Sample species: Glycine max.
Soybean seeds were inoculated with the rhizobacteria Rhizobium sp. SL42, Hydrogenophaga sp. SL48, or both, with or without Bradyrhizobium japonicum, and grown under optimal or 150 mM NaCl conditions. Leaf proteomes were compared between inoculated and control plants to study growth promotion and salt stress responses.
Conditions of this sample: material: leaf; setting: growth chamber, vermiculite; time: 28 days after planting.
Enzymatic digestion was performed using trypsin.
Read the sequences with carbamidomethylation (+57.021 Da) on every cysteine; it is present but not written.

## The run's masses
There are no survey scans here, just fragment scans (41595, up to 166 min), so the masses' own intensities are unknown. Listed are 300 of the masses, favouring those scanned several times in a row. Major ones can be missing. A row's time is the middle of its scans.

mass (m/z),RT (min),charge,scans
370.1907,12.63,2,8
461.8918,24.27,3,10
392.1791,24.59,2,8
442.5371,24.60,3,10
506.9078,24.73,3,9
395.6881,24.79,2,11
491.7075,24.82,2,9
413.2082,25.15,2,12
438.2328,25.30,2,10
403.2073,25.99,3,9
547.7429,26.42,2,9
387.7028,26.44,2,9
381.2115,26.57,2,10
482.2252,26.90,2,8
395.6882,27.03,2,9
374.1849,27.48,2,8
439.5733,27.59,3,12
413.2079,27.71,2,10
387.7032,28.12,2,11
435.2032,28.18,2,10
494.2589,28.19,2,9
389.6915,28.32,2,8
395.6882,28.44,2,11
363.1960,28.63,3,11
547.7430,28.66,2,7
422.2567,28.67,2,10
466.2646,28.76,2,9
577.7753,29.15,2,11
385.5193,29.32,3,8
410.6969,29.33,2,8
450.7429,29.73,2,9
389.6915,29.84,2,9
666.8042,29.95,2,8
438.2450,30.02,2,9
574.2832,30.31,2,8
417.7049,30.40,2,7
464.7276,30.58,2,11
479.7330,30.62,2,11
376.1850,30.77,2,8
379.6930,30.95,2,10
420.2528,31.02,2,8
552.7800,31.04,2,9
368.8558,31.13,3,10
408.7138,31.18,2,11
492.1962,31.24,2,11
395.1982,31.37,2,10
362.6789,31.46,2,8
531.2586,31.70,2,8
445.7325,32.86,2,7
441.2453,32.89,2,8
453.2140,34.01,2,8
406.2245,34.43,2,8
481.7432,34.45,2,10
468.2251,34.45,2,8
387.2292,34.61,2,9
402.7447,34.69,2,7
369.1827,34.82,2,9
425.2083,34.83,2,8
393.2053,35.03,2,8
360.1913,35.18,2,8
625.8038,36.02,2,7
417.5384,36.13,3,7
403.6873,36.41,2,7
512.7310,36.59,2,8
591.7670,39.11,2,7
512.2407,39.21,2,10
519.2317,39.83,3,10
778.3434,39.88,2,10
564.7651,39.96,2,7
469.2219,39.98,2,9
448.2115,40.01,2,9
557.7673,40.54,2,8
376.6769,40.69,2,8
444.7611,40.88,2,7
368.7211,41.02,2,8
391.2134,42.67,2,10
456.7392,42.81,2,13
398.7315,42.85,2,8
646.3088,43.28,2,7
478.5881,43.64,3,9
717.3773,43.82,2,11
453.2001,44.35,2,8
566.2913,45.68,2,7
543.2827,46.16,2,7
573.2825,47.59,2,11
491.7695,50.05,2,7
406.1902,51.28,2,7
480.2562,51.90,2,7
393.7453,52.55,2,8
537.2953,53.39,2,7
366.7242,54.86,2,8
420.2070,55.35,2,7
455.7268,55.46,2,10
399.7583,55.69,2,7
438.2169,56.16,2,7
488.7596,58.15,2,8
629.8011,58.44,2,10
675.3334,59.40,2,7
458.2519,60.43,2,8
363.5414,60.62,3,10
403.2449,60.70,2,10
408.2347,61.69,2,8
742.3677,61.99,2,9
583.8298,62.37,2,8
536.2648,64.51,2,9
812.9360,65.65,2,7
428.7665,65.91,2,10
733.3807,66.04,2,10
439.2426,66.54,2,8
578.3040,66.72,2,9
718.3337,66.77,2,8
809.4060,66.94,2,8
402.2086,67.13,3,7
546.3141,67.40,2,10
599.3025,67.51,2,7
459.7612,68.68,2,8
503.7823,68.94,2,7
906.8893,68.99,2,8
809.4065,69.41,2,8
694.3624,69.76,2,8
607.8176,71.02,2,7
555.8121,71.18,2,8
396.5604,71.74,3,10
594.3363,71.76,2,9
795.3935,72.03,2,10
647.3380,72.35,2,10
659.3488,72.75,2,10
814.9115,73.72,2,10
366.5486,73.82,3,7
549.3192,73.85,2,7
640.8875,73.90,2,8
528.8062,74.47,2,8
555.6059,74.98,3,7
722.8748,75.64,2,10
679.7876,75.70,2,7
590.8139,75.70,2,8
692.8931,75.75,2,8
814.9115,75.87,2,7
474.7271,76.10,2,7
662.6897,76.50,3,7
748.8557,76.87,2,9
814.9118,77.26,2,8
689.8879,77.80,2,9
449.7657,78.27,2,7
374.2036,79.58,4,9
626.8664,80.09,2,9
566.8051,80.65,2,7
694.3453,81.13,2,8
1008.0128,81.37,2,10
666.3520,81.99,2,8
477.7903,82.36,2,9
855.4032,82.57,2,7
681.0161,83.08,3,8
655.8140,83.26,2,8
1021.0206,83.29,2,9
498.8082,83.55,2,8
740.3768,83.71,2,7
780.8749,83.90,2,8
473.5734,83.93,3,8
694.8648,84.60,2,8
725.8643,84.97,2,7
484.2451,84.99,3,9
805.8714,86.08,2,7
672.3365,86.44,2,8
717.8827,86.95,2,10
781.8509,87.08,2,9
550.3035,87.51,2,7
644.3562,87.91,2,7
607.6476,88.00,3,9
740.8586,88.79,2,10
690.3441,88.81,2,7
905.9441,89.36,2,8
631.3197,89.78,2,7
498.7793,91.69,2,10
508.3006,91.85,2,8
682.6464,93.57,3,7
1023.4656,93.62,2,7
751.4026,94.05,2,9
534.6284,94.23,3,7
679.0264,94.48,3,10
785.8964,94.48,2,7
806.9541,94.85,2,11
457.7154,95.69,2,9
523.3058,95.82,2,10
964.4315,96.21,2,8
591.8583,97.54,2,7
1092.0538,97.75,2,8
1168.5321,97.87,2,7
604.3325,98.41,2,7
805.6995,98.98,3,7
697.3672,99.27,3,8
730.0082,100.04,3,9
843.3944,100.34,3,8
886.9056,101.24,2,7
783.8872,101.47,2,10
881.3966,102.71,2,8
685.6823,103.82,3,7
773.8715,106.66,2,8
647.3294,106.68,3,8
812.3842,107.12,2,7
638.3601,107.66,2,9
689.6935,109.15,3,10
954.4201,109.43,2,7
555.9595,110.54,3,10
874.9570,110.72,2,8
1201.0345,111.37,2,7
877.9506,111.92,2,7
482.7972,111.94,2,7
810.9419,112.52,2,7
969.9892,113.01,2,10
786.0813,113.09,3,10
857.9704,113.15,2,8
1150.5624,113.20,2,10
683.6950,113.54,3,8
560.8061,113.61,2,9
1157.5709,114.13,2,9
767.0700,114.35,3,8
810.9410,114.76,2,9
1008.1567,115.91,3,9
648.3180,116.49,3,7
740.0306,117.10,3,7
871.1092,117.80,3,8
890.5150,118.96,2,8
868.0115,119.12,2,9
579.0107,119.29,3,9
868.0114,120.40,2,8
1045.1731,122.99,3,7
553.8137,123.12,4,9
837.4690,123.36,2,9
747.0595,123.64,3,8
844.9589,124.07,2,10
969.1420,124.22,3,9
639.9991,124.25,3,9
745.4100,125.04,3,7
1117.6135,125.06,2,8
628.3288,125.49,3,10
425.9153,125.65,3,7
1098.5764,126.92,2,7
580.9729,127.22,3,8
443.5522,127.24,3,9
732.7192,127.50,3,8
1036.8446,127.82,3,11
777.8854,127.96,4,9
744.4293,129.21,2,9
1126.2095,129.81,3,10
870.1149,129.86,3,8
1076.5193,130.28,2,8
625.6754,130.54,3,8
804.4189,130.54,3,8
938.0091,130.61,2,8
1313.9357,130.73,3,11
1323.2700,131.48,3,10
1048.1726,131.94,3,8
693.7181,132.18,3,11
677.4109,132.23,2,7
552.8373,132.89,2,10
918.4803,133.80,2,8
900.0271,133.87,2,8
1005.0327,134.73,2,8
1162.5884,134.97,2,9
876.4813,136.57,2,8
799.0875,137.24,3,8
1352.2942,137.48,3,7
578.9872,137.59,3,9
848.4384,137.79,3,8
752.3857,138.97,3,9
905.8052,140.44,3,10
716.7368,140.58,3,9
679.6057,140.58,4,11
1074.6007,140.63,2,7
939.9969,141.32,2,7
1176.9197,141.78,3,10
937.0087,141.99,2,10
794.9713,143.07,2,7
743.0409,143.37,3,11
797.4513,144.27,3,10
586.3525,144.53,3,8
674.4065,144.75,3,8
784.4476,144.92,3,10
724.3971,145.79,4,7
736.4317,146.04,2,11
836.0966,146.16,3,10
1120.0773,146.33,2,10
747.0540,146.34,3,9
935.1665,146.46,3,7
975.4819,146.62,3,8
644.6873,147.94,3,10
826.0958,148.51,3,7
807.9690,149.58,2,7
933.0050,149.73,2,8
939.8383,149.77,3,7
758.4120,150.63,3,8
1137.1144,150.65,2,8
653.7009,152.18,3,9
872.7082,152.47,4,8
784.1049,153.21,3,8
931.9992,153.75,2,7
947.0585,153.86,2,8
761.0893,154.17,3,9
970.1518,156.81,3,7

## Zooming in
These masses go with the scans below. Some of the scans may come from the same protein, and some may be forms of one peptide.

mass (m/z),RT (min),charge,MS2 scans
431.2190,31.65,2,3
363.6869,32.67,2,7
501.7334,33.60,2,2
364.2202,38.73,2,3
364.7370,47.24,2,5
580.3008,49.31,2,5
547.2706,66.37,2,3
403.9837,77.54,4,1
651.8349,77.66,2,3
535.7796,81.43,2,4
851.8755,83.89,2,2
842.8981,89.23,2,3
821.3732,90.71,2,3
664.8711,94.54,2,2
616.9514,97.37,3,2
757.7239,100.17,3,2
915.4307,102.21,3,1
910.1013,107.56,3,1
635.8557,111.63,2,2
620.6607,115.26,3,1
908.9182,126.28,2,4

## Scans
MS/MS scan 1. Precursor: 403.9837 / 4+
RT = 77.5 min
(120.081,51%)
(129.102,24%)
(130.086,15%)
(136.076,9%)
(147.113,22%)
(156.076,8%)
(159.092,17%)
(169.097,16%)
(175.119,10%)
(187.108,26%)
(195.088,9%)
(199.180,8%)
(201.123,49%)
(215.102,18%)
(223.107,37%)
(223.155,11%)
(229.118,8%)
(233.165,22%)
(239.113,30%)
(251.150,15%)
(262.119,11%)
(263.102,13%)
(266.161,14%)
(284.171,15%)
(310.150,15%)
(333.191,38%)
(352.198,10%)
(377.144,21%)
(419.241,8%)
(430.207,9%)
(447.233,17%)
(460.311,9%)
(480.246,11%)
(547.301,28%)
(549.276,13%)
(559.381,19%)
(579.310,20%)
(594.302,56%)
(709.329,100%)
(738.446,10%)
Interpretation: ATHIITTHIDILHK [90%]
From: AAA+ ATPase domain-containing protein (LOC100807408, I1K7F0)
Fragment assignments:
129.102,y1-H2O
130.086,y1-NH3
147.113,y1
266.161,y2-H2O
284.171,y2
310.150,b3
738.446,y6

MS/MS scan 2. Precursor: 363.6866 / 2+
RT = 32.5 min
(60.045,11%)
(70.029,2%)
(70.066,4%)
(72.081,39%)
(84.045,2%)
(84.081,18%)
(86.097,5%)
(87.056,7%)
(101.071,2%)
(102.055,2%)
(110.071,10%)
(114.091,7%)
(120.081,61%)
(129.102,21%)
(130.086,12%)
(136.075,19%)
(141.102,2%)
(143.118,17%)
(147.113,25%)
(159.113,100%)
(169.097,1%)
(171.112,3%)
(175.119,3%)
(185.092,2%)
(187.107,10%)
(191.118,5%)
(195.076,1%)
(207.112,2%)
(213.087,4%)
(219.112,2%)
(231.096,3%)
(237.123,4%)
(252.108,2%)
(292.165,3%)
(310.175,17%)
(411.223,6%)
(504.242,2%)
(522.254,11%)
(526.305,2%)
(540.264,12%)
Interpretation: SVHGNGR [65%] / none of these [35%]
From: RRM domain-containing protein (GLYMA_05G098900, K7KPA2), if the peptide is right
Fragment assignments:
60.045,a1
72.081,imm(V)
87.056,imm(N)
110.071,imm(H)
159.113,a2
169.097,b2-H2O
175.119,y1
187.107,b2
540.264,y5

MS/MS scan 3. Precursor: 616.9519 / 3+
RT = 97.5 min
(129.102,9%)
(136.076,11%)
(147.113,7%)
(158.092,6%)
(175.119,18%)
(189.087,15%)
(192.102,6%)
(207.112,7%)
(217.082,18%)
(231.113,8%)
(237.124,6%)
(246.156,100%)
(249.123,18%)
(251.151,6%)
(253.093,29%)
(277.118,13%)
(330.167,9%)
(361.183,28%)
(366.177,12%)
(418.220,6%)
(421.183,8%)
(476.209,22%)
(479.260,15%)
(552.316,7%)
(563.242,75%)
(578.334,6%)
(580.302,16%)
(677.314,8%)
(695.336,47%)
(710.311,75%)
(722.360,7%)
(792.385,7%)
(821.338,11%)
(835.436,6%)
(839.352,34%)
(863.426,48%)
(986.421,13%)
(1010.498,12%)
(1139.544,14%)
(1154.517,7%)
Interpretation: SELLHDPAFEFSDDAR [99%]
From: Uncharacterized protein (LOC100782137, I1MFU1)
Fragment assignments:
158.092,y1-NH3
175.119,y1
189.087,a2
217.082,b2
246.156,y2
249.123,int. FE-CO
251.151,int. LH
253.093,int. HD
277.118,int. FE
330.167,b3
361.183,y3
366.177,int. LHD
421.183,int. HDPA
476.209,y4
479.260,int. LLHD
563.242,y5
695.336,b6
710.311,y6
792.385,b7
821.338,y7-H2O
835.436,a8
839.352,y7
863.426,b8
986.421,y8
1010.498,b9
1139.544,b10
1154.517,y10

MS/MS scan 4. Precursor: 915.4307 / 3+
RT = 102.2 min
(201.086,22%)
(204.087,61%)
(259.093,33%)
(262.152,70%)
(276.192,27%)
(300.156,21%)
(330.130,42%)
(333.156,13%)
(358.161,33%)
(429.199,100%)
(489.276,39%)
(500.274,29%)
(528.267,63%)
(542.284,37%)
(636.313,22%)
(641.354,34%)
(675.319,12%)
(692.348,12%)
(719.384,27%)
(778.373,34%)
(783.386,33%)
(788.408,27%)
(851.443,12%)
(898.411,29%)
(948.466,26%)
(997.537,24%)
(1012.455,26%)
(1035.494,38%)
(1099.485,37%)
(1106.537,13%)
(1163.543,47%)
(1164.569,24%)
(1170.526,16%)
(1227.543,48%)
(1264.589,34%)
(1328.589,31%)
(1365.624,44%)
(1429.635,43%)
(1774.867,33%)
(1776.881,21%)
Interpretation: VAEEVIFGQENVTTGASNDFM[Oxidation]QVSR [99%]
From: AAA+ ATPase domain-containing protein (LOC100807408, I1K7F0)
Fragment assignments:
201.086,int. AE
259.093,int. EE
262.152,y2
300.156,b3
330.130,int. AEE
333.156,int. FGQ
358.161,int. EEV
429.199,b4
489.276,y4
500.274,a5
528.267,b5
636.313,y5
641.354,b6
719.384,y6-CH4SO
783.386,y6
898.411,y7
1012.455,y8
1035.494,y9-CH4SO
1099.485,y9
1163.543,y11-CH4SO
1170.526,y10
1227.543,y11
1264.589,y12-CH4SO
1328.589,y12
1429.635,y13

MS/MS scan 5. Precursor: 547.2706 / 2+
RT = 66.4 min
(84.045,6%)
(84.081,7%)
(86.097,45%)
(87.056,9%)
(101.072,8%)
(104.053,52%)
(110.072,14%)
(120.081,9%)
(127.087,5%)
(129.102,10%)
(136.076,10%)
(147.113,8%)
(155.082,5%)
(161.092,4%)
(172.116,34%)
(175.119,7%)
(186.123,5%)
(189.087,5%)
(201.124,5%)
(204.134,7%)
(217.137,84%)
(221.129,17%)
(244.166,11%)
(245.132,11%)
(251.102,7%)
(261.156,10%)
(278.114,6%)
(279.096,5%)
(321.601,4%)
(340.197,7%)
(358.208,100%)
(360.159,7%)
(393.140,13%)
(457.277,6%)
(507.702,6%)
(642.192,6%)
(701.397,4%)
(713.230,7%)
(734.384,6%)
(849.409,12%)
Interpretation: MLDYNVPGGK [99%]
From: Uncharacterized protein (LOC100782137, I1MFU1)
Fragment assignments:
84.081,imm(K-NH3)
86.097,imm(L/I)
87.056,imm(N)
104.053,imm(M)
127.087,int. PG-CO
129.102,y1-H2O
136.076,imm(Y)
147.113,y1
155.082,int. PG
186.123,y2-H2O
204.134,y2
217.137,a2
245.132,b2
251.102,int. DY-CO
261.156,y3
278.114,int. YN
279.096,int. DY
340.197,y4-H2O
358.208,y4
360.159,b3
393.140,int. DYN
457.277,y5
734.384,y7
849.409,y8

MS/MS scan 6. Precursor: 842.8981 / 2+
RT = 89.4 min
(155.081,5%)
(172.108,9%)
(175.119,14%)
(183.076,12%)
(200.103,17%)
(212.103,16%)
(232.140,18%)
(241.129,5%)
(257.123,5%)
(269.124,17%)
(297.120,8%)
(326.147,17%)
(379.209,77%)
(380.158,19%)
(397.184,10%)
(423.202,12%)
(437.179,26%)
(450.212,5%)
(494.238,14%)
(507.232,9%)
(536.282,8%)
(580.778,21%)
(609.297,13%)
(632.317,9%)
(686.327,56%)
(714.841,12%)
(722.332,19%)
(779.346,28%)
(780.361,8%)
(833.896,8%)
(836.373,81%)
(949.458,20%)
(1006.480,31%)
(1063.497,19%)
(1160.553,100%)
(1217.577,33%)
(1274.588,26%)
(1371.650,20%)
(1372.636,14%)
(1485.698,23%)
Interpretation: AQGGPGGPGGLGGPMDFGR [99%]
From: a variant or close relative of AAA+ ATPase domain-containing protein (LOC100807408, I1K7F0)
Fragment assignments:
155.081,int. GP
172.108,a2
175.119,y1
183.076,b2-NH3
200.103,b2
212.103,int. GGP
232.140,y2
257.123,b3
269.124,int. GGPG
297.120,b4-NH3
379.209,y3
423.202,int. PGGPGG
450.212,b6-H2O
494.238,y4
507.232,b7-H2O
580.778,y12^2+
609.297,y13^2+
686.327,y15^2+
714.841,y16^2+
722.332,y6
779.346,y7
833.896,prec-H2O^2+
836.373,y8
949.458,y9
1006.480,y10
1063.497,y11
1160.553,y12
1217.577,y13
1274.588,y14
1371.650,y15
1485.698,y17

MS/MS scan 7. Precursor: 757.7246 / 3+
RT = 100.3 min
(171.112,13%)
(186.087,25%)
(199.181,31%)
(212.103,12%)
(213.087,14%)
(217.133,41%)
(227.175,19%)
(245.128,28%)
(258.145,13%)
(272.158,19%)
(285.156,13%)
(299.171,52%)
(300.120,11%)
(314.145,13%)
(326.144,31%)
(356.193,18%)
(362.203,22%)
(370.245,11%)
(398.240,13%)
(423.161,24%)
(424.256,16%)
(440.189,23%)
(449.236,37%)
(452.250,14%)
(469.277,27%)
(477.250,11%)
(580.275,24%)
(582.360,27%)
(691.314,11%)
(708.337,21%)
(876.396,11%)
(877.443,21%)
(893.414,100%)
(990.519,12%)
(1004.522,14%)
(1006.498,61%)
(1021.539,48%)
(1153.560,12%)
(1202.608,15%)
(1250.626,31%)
Interpretation: IGQVAIGGPGGNPFLGQQMSSQK [99%]
From: AAA+ ATPase domain-containing protein (LOC100807408, I1K7F0)
Fragment assignments:
171.112,b2
186.087,int. GQ
212.103,int. NP
217.133,int. PF-CO
245.128,int. PF
258.145,y2-NH3
285.156,int. GQV
299.171,b3
314.145,int. GQQ
326.144,int. PGGN
356.193,int. GQVA
362.203,y3
370.245,a4
398.240,b4
449.236,y4
452.250,b5-NH3
469.277,b5
580.275,y5
582.360,b6
691.314,y6-NH3
708.337,y6
893.414,y8
1004.522,b12-NH3
1006.498,y9
1021.539,b12
1153.560,y10
1250.626,y11

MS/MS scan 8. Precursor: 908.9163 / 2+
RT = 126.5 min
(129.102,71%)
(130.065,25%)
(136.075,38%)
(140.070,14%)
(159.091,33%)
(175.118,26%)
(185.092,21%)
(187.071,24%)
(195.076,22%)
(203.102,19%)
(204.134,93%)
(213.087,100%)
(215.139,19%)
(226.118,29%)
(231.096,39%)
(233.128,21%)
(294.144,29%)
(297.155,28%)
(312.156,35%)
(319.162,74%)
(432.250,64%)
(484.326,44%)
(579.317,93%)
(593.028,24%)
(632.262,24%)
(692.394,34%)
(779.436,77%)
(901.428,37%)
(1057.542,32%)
Interpretation: ETVDGEEFMSLFIDGK [99%]
From: AAA+ ATPase domain-containing protein (LOC100807408, I1K7F0)
Fragment assignments:
129.102,y1-H2O
187.071,int. GE
203.102,a2
204.134,y2
213.087,b2-H2O
231.096,b2
312.156,b3-H2O
319.162,y3
432.250,y4
579.317,y5
692.394,y6
779.436,y7
1057.542,y9

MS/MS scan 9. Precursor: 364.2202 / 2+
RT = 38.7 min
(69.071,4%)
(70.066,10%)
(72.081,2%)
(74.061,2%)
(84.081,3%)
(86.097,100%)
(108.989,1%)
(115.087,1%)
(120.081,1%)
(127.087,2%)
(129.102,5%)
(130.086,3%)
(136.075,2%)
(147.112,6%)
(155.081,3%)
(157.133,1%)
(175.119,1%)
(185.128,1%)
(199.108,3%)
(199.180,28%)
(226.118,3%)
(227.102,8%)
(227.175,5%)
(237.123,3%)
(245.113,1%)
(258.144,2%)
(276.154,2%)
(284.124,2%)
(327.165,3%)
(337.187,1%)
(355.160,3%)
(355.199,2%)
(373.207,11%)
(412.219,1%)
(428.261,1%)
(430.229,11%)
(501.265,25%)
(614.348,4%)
Interpretation: IIAGPEK [99%]
From: AAA+ ATPase domain-containing protein (LOC100807408, I1K7F0)
Fragment assignments:
70.066,imm(P)
84.081,imm(K-NH3)
86.097,imm(L/I)
127.087,int. GP-CO
129.102,y1-H2O
130.086,y1-NH3
147.112,y1
155.081,int. GP
157.133,int. IA-CO
185.128,int. IA
199.108,int. PE-CO
199.180,a2
226.118,int. AGP
227.102,int. PE
227.175,b2
258.144,y2-H2O
276.154,y2
284.124,int. GPE
355.160,int. AGPE
355.199,y3-H2O
373.207,y3
412.219,y4-H2O
430.229,y4
501.265,y5
614.348,y6

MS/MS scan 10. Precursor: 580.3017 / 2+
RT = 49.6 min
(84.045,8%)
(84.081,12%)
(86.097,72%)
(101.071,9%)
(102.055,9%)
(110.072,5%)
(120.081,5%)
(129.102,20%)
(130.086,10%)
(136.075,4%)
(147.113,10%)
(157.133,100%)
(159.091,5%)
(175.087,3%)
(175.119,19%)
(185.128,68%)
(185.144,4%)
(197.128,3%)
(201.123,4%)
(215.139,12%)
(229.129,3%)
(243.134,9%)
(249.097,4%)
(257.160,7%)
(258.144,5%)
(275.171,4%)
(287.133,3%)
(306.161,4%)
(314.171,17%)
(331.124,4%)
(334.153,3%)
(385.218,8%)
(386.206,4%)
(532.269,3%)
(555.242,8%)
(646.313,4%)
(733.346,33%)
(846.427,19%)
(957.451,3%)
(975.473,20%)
Interpretation: ALELSNEQQK [99%]
From: Uncharacterized protein (LOC100782137, I1MFU1)
Fragment assignments:
84.045,imm(E-H2O)
84.081,imm(K-NH3)
86.097,imm(L/I)
101.071,imm(Q)
102.055,imm(E)
129.102,y1-H2O
130.086,y1-NH3
147.113,y1
157.133,a2
185.128,b2
201.123,int. LS
215.139,int. LE-CO
243.134,int. LE
257.160,y2-H2O
258.144,y2-NH3
275.171,y2
314.171,b3
331.124,int. SNE
385.218,y3-H2O
386.206,y3-NH3
532.269,y4
646.313,y5
733.346,y6
846.427,y7
975.473,y8

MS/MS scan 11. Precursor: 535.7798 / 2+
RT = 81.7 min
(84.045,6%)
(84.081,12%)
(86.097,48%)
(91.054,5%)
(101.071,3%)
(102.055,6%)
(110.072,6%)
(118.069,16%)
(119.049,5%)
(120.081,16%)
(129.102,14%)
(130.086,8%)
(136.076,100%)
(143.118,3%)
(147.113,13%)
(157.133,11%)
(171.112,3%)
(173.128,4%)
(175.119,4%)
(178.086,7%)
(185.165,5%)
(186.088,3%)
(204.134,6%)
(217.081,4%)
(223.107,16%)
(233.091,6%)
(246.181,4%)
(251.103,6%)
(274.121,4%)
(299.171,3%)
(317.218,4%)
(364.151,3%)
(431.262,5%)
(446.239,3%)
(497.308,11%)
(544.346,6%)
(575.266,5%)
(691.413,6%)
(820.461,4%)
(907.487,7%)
Interpretation: YSEFLNAVK [99%]
From: a variant or close relative of AAA+ ATPase domain-containing protein (LOC100807408, I1K7F0)
Fragment assignments:
84.045,imm(E-H2O)
84.081,imm(K-NH3)
86.097,imm(L/I)
102.055,imm(E)
120.081,imm(F)
129.102,y1-H2O
130.086,y1-NH3
136.076,imm(Y)
143.118,int. AV-CO
147.113,y1
171.112,int. AV
186.088,int. NA
217.081,int. SE
223.107,a2
233.091,b2-H2O
246.181,y2
251.103,b2
299.171,int. LNA
317.218,y3
364.151,int. SEF
431.262,y4
446.239,int. FLNA
544.346,y5
691.413,y6
820.461,y7
907.487,y8

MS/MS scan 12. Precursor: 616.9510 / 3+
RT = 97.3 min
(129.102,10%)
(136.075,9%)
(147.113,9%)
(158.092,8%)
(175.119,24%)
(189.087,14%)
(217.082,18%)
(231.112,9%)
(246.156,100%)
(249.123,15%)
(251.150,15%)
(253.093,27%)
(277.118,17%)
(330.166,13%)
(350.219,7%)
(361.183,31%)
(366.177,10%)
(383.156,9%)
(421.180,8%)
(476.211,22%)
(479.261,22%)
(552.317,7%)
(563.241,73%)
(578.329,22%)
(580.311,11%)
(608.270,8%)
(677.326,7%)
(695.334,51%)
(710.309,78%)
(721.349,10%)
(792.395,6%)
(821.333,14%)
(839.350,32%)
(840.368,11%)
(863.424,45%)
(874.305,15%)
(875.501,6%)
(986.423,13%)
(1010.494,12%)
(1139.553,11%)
Same precursor as scan 3 and at about the same time. The peaks in common include scan 3's y1, y2, y3, y4, y5, y6, y7 and y8.
Interpretation: SELLHDPAFEFSDDAR [99%]
From: Uncharacterized protein (LOC100782137, I1MFU1)
Fragment assignments:
158.092,y1-NH3
175.119,y1
189.087,a2
217.082,b2
246.156,y2
249.123,int. FE-CO
253.093,int. HD
277.118,int. FE
330.166,b3
361.183,y3
366.177,int. LHD
421.180,int. HDPA
476.211,y4
552.317,a5
563.241,y5
580.311,b5
677.326,b6-H2O
695.334,b6
710.309,y6
792.395,b7
839.350,y7
863.424,b8
986.423,y8
1010.494,b9
Probable co-eluting peptide: LHVEVPSLVCEDCYK (3+, m/z 616.63): y1 147.113, b2 251.150, b3 350.219, b4 479.261, b5 578.329, y6 874.305, b8 875.501

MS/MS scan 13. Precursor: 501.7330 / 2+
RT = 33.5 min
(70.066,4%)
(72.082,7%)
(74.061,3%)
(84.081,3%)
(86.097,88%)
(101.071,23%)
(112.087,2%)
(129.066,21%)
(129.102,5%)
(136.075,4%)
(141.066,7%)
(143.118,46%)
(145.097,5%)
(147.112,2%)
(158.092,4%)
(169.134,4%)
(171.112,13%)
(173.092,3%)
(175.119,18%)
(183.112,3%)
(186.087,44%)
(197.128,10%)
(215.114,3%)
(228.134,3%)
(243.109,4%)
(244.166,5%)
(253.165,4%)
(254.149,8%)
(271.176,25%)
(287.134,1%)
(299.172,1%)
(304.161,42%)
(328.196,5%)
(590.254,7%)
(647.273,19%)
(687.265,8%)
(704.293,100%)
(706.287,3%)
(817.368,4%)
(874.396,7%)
Interpretation: GAGLGGGNDER [99%]
From: AAA+ ATPase domain-containing protein (LOC100807408, I1K7F0)
Fragment assignments:
86.097,imm(L/I)
101.071,a2
112.087,imm(R-NH3)
129.066,b2
143.118,int. GL-CO
158.092,a3
171.112,int. GL
175.119,y1
186.087,b3
228.134,int. GLG
271.176,a4
287.134,y2-NH3
299.172,b4
304.161,y2
590.254,y5
647.273,y6
687.265,y7-NH3
704.293,y7
874.396,y9

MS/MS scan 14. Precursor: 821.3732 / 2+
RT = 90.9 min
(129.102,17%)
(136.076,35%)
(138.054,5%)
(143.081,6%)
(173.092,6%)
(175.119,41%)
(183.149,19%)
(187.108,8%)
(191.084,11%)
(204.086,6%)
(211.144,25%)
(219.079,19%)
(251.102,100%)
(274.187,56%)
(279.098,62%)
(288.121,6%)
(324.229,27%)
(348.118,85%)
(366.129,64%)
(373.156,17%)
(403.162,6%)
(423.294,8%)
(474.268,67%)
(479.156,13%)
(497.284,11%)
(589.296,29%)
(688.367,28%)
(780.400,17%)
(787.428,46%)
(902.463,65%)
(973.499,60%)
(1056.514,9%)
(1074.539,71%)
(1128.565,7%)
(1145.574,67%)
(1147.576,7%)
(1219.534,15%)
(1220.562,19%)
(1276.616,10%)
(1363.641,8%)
Interpretation: DYSMATADVVDAEVR [99%]
From: AAA+ ATPase domain-containing protein (LOC100807408, I1K7F0)
Fragment assignments:
136.076,imm(Y)
173.092,int. AT
175.119,y1
191.084,int. SM-CO
219.079,int. SM
251.102,a2
274.187,y2
279.098,b2
288.121,int. TAD
348.118,b3-H2O
366.129,b3
474.268,y4
479.156,b4-H2O
589.296,y5
688.367,y6
787.428,y7
902.463,y8
973.499,y9
1056.514,y10-H2O
1074.539,y10
1128.565,y11-NH3
1145.574,y11
1276.616,y12
1363.641,y13

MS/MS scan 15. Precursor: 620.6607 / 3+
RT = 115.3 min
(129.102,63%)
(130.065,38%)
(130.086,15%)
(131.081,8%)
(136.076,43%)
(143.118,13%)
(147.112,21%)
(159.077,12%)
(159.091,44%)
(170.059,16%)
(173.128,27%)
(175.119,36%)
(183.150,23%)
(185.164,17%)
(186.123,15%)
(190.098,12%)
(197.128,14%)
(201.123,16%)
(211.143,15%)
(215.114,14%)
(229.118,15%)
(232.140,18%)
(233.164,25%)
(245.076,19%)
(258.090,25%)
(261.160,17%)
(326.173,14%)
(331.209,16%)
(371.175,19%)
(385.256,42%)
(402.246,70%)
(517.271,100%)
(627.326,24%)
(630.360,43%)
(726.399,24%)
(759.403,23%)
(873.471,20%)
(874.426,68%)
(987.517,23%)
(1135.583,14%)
Interpretation: GKAPCIVFIDEIDAVGR [99%]
From: AAA+ ATPase domain-containing protein (LOC100807408, I1K7F0)
Fragment assignments:
175.119,y1
186.123,b2
201.123,int. ID-CO
215.114,y2-NH3
229.118,int. ID
232.140,y2
233.164,int. FI-CO
245.076,int. DE
258.090,int. PC
261.160,int. FI
331.209,y3
371.175,int. PCI
402.246,y4
517.271,y5
627.326,b6
630.360,y6
726.399,b7
759.403,y7
873.471,b8
874.426,y8
987.517,y9

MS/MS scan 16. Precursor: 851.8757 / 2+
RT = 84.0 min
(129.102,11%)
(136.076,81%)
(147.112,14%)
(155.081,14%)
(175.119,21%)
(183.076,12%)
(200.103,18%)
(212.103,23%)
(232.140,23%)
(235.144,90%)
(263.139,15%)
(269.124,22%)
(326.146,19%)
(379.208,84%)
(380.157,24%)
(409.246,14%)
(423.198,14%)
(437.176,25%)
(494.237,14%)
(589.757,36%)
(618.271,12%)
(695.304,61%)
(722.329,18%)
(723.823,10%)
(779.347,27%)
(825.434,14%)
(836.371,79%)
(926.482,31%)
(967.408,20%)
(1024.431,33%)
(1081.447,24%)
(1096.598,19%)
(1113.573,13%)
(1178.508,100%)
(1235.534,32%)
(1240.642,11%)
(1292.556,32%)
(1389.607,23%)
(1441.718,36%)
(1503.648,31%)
Interpretation: AQGGPGGPGGMGGPMDFGR [99%]
From: AAA+ ATPase domain-containing protein (LOC100807408, I1K7F0)
Fragment assignments:
155.081,int. GP
175.119,y1
183.076,b2-NH3
200.103,b2
212.103,int. GGP
232.140,y2
269.124,int. GGPG
379.208,y3
423.198,int. PGGPGG
494.237,y4
589.757,y12^2+
618.271,y13^2+
695.304,y15^2+
722.329,y6
723.823,y16^2+
779.347,y7
836.371,y8
967.408,y9
1024.431,y10
1081.447,y11
1178.508,y12
1235.534,y13
1292.556,y14
1389.607,y15
1503.648,y17
Probable co-eluting peptide: YVGGSGSGLTSESLYVK (2+, m/z 852.42): y1 147.112, b2 263.139, y3 409.246, y7 825.434, y8 926.482, y12 1240.642, y15 1441.718

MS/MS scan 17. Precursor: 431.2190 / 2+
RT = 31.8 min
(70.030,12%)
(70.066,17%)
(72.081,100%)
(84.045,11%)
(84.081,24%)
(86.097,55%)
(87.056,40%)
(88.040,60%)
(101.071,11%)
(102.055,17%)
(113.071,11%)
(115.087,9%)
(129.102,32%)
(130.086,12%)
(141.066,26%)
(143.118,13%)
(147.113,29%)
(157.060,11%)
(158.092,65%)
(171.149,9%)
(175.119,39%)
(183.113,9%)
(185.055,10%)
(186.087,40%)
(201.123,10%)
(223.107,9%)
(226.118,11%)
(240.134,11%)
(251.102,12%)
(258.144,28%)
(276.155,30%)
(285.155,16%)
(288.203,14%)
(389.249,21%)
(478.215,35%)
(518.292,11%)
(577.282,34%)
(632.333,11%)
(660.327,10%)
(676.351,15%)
Interpretation: NAVVSDEK [99%]
From: AAA+ ATPase domain-containing protein (LOC100807408, I1K7F0)
Fragment assignments:
72.081,imm(V)
84.045,imm(E-H2O)
84.081,imm(K-NH3)
87.056,a1
88.040,imm(D)
102.055,imm(E)
129.102,y1-H2O
130.086,y1-NH3
147.113,y1
158.092,a2
186.087,b2
258.144,y2-H2O
276.155,y2
285.155,b3
478.215,y4
577.282,y5
676.351,y6

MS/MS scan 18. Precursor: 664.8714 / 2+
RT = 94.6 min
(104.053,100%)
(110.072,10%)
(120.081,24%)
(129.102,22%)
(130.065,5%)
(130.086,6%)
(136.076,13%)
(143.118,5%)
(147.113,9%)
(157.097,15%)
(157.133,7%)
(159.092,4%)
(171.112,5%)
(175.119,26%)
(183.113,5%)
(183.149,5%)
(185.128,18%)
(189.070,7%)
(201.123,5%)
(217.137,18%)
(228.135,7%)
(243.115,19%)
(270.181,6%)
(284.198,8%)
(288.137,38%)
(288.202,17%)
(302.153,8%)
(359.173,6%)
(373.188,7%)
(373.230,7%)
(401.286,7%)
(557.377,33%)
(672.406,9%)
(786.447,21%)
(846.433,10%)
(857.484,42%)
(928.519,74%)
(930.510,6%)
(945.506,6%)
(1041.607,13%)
Interpretation: VGMIAANDGVLLR [99%]
From: Uncharacterized protein (LOC100782137, I1MFU1)
Fragment assignments:
104.053,imm(M)
129.102,a2
157.097,b2
157.133,int. IA-CO
175.119,y1
185.128,int. IA
189.070,int. GM
270.181,int. GVL
288.137,b3
288.202,y2
302.153,int. GMI
373.188,int. GMIA
401.286,y3
557.377,y5
672.406,y6
786.447,y7
857.484,y8
928.519,y9
1041.607,y10

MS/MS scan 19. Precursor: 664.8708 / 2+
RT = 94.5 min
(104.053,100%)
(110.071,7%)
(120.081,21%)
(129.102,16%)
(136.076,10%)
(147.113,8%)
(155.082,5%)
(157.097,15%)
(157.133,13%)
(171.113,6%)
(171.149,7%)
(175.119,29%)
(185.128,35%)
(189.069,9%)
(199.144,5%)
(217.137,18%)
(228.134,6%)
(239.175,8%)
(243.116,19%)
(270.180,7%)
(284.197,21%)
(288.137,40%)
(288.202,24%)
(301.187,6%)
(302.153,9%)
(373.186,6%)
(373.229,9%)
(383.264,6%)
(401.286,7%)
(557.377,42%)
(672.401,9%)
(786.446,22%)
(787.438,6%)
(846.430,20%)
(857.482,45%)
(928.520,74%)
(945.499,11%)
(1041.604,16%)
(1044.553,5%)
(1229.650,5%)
The same precursor as scan 18 and at about the same time. Recurring here: that scan's y2, y3, y5, y6, y7, y8, y9 and y10.
Interpretation: VGMIAANDGVLLR [99%]
From: Uncharacterized protein (LOC100782137, I1MFU1)
Fragment assignments:
104.053,imm(M)
129.102,a2
157.097,b2
175.119,y1
189.069,int. GM
270.180,int. GVL
288.137,b3
288.202,y2
302.153,int. GMI
401.286,y3
557.377,y5
672.401,y6
786.446,y7
857.482,y8
928.520,y9
1041.604,y10
Probable co-eluting peptide: IAVVVGAVTDDIR (2+, m/z 664.38): b2 185.128, b3 284.197, b4 383.264, y8 846.430, y9 945.499

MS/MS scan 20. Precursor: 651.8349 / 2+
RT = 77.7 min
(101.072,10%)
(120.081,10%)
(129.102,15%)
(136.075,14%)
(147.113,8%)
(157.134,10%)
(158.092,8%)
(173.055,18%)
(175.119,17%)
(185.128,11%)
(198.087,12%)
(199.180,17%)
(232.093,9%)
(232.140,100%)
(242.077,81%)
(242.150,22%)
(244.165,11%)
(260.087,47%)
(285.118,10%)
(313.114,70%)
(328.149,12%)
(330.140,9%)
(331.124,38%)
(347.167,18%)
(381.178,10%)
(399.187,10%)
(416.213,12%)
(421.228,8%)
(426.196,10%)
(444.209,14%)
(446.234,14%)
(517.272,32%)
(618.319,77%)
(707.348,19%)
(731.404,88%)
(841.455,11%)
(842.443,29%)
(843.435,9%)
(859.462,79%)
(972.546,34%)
Interpretation: DGSALQLTAVDGR [99%]
From: AAA+ ATPase domain-containing protein (LOC100807408, I1K7F0)
Fragment assignments:
101.072,imm(Q)
157.134,int. AL-CO
158.092,y1-NH3
173.055,b2
175.119,y1
185.128,int. AL
232.093,a3
232.140,y2
242.077,b3-H2O
242.150,int. LQ
260.087,b3
313.114,b4-H2O
330.140,y3-NH3
331.124,b4
347.167,y3
416.213,a5
421.228,y8-H2O^2+
426.196,b5-H2O
444.209,b5
446.234,y4
517.272,y5
618.319,y6
731.404,y7
841.455,y8-H2O
842.443,y8-NH3
859.462,y8
972.546,y9

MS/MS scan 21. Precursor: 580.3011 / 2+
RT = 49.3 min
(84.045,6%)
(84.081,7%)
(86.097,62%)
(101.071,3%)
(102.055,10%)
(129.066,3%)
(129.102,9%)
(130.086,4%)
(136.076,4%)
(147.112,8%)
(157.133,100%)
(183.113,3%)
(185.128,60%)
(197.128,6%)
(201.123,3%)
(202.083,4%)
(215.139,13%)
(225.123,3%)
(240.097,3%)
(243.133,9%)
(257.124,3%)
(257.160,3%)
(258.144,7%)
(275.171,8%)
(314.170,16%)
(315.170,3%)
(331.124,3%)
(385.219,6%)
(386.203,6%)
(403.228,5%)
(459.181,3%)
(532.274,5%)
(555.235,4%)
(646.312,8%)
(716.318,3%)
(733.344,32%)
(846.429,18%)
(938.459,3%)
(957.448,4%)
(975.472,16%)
Same precursor as scan 10 and at about the same time. Recurring here: scan 10's b3, y1, y2, y4, y5, y6, y7 and y8.
Interpretation: ALELSNEQQK [99%]
From: Uncharacterized protein (LOC100782137, I1MFU1)
Fragment assignments:
84.045,imm(E-H2O)
84.081,imm(K-NH3)
86.097,imm(L/I)
101.071,imm(Q)
102.055,imm(E)
129.102,y1-H2O
130.086,y1-NH3
147.112,y1
157.133,a2
183.113,int. LS-H2O
185.128,b2
201.123,int. LS
202.083,int. SN
215.139,int. LE-CO
225.123,int. LE-H2O
243.133,int. LE
257.124,int. QQ
257.160,y2-H2O
258.144,y2-NH3
275.171,y2
314.170,b3
331.124,int. SNE
385.219,y3-H2O
386.203,y3-NH3
403.228,y3
459.181,int. SNEQ
532.274,y4
646.312,y5
716.318,y6-NH3
733.344,y6
846.429,y7
975.472,y8

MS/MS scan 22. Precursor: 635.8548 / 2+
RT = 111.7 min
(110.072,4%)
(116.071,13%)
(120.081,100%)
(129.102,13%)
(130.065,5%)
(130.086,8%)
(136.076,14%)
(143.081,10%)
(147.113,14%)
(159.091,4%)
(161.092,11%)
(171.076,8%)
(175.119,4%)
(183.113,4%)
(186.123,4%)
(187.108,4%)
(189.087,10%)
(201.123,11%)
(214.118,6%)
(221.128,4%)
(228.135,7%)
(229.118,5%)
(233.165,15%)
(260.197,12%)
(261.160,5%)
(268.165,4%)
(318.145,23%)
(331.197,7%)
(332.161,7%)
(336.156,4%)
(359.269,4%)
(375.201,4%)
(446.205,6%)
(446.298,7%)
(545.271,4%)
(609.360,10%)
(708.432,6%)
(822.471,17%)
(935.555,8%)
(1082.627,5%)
Interpretation: STFLNVYSVLK [99%]
From: Uncharacterized protein (LOC100782137, I1MFU1)
Fragment assignments:
120.081,imm(F)
129.102,y1-H2O
130.086,y1-NH3
136.076,imm(Y)
147.113,y1
161.092,a2
171.076,b2-H2O
186.123,int. NV-CO
187.108,int. SV
189.087,b2
214.118,int. NV
228.135,int. LN
233.165,int. FL-CO
260.197,y2
261.160,int. FL
318.145,b3-H2O
336.156,b3
359.269,y3
375.201,int. FLN
446.298,y4
545.271,b5-H2O
609.360,y5
708.432,y6
822.471,y7
935.555,y8
1082.627,y9

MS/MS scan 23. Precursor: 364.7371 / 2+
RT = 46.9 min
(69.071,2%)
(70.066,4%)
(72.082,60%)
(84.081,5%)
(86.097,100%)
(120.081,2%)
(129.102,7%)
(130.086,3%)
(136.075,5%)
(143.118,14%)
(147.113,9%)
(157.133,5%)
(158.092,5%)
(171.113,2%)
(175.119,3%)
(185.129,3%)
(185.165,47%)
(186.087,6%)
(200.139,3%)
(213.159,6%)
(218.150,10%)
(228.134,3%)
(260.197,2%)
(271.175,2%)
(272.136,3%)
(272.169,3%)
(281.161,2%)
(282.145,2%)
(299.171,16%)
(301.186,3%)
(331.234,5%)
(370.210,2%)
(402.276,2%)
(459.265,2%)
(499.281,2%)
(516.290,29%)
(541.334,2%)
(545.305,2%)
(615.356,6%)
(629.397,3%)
Interpretation: VINALAK [90%] / AVQAVLK [5%]
From: ATP synthase subunit alpha, chloroplastic (atpA, Q2PMS8)
Fragment assignments for the first candidate:
72.082,imm(V)
84.081,imm(K-NH3)
86.097,imm(L/I)
129.102,y1-H2O
130.086,y1-NH3
147.113,y1
157.133,int. AL-CO
158.092,int. NA-CO
185.129,int. AL
185.165,a2
186.087,int. NA
200.139,y2-H2O
213.159,b2
218.150,y2
228.134,int. IN
299.171,int. INA
331.234,y3
370.210,int. NALA
629.397,y6

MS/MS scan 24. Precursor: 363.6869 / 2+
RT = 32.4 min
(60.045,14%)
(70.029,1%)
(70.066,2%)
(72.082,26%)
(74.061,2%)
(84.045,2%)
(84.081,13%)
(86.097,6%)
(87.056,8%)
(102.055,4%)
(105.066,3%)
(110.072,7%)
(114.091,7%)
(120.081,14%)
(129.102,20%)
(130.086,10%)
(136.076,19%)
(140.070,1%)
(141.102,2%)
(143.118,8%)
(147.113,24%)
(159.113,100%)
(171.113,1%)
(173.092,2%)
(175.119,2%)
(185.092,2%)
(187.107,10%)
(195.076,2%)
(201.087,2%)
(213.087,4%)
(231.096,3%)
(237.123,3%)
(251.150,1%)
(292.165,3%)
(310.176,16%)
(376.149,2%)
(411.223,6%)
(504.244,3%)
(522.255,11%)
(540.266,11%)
Interpretation: SVHGNGR [60%] / none of these [40%]
From: RRM domain-containing protein (GLYMA_05G098900, K7KPA2), if the peptide is right
Fragment assignments:
60.045,a1
72.082,imm(V)
87.056,imm(N)
110.072,imm(H)
159.113,a2
175.119,y1
187.107,b2
540.266,y5

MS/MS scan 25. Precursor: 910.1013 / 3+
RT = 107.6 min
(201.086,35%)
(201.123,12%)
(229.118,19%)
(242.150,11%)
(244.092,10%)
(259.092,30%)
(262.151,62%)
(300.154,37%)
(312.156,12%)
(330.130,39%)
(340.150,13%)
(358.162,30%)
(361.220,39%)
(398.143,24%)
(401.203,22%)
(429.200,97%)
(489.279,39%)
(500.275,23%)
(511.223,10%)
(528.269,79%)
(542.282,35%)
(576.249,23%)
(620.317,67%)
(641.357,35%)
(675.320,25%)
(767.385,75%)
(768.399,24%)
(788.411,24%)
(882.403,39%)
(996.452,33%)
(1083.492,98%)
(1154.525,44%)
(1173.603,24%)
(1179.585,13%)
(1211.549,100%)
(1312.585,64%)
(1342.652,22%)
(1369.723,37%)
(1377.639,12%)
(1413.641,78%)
Against scan 4, the neutral mass is about 15.99 Da lighter. Recurring here: scan 4's b3, b4, b5, b6, y2 and y4. Moved by the same mass: that scan's y5 to 620.317, y6 to 767.385, y7 to 882.403, y8 to 996.452, y9 to 1083.492.
Interpretation: VAEEVIFGQENVTTGASNDFMQVSR [99%]
From: AAA+ ATPase domain-containing protein (LOC100807408, I1K7F0)
Fragment assignments:
201.086,int. AE
201.123,int. VT
229.118,int. EV
244.092,int. EN
259.092,int. EE
262.151,y2
300.154,b3
330.130,int. AEE
340.150,int. EEV-H2O
358.162,int. EEV
361.220,y3
401.203,a4
429.200,b4
489.279,y4
500.275,a5
528.269,b5
620.317,y5
641.357,b6
767.385,y6
788.411,b7
882.403,y7
996.452,y8
1083.492,y9
1154.525,y10
1211.549,y11
1312.585,y12
1413.641,y13

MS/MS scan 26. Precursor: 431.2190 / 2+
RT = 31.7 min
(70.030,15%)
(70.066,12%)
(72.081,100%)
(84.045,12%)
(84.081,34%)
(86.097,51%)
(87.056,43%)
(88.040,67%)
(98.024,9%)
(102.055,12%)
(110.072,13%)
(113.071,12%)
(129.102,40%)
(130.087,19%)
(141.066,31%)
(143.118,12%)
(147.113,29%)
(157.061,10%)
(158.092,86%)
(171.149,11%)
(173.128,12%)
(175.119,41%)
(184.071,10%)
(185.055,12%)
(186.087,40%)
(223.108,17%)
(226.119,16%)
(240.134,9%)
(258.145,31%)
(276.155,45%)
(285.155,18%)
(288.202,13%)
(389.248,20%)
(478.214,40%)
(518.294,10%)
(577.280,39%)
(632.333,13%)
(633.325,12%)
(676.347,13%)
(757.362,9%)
The same precursor as scan 17 and at about the same time. Shared peaks include that scan's b2, b3, y1, y2, y4, y5 and y6.
Interpretation: NAVVSDEK [99%]
From: AAA+ ATPase domain-containing protein (LOC100807408, I1K7F0)
Fragment assignments:
72.081,imm(V)
84.045,imm(E-H2O)
84.081,imm(K-NH3)
87.056,a1
88.040,imm(D)
102.055,imm(E)
129.102,y1-H2O
130.087,y1-NH3
147.113,y1
158.092,a2
186.087,b2
258.145,y2-H2O
276.155,y2
285.155,b3
478.214,y4
577.280,y5
676.347,y6

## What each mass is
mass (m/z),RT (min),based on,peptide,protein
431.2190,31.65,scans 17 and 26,NAVVSDEK,AAA+ ATPase domain-containing protein (I1K7F0)
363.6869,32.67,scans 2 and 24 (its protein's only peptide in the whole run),SVHGNGR (uncertain),"RRM domain-containing protein (K7KPA2), if the peptide is right (rests on one peptide)"
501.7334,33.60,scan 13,GAGLGGGNDER,AAA+ ATPase domain-containing protein (I1K7F0)
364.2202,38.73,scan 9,IIAGPEK,AAA+ ATPase domain-containing protein (I1K7F0)
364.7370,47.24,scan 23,VINALAK,atpA
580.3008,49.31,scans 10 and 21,ALELSNEQQK,Uncharacterized protein (I1MFU1)
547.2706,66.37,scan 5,MLDYNVPGGK,Uncharacterized protein (I1MFU1)
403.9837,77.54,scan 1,ATHIITTHIDILHK,AAA+ ATPase domain-containing protein (I1K7F0)
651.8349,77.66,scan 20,DGSALQLTAVDGR,AAA+ ATPase domain-containing protein (I1K7F0)
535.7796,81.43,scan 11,YSEFLNAVK,a variant or close relative of AAA+ ATPase domain-containing protein (I1K7F0)
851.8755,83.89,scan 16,AQGGPGGPGGMGGPMDFGR,AAA+ ATPase domain-containing protein (I1K7F0)
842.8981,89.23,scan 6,AQGGPGGPGGLGGPMDFGR,a variant or close relative of AAA+ ATPase domain-containing protein (I1K7F0)
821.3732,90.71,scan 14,DYSMATADVVDAEVR,AAA+ ATPase domain-containing protein (I1K7F0)
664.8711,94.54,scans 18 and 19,VGMIAANDGVLLR,Uncharacterized protein (I1MFU1)
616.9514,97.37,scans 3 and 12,SELLHDPAFEFSDDAR,Uncharacterized protein (I1MFU1)
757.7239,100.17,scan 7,IGQVAIGGPGGNPFLGQQMSSQK,AAA+ ATPase domain-containing protein (I1K7F0)
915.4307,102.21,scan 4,VAEEVIFGQENVTTGASNDFM[Oxidation]QVSR,AAA+ ATPase domain-containing protein (I1K7F0)
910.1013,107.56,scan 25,VAEEVIFGQENVTTGASNDFMQVSR,AAA+ ATPase domain-containing protein (I1K7F0)
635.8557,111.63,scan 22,STFLNVYSVLK,Uncharacterized protein (I1MFU1)
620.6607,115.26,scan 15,GKAPCIVFIDEIDAVGR,AAA+ ATPase domain-containing protein (I1K7F0)
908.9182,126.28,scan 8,ETVDGEEFMSLFIDGK,AAA+ ATPase domain-containing protein (I1K7F0)

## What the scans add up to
- Scans 1, 4, 6, 7, 8, 9, 11, 13, 14, 15, 16, 17, 20, 25 and 26: 13 peptides of AAA+ ATPase domain-containing protein (LOC100807408, I1K7F0) or of its close relatives.
- Scans 3, 5, 10, 12, 18, 19, 21 and 22: 5 peptides of Uncharacterized protein (LOC100782137, I1MFU1). These scans cover residues 6-32, 38-47, 114-126 and 263-272 of its 342 residues.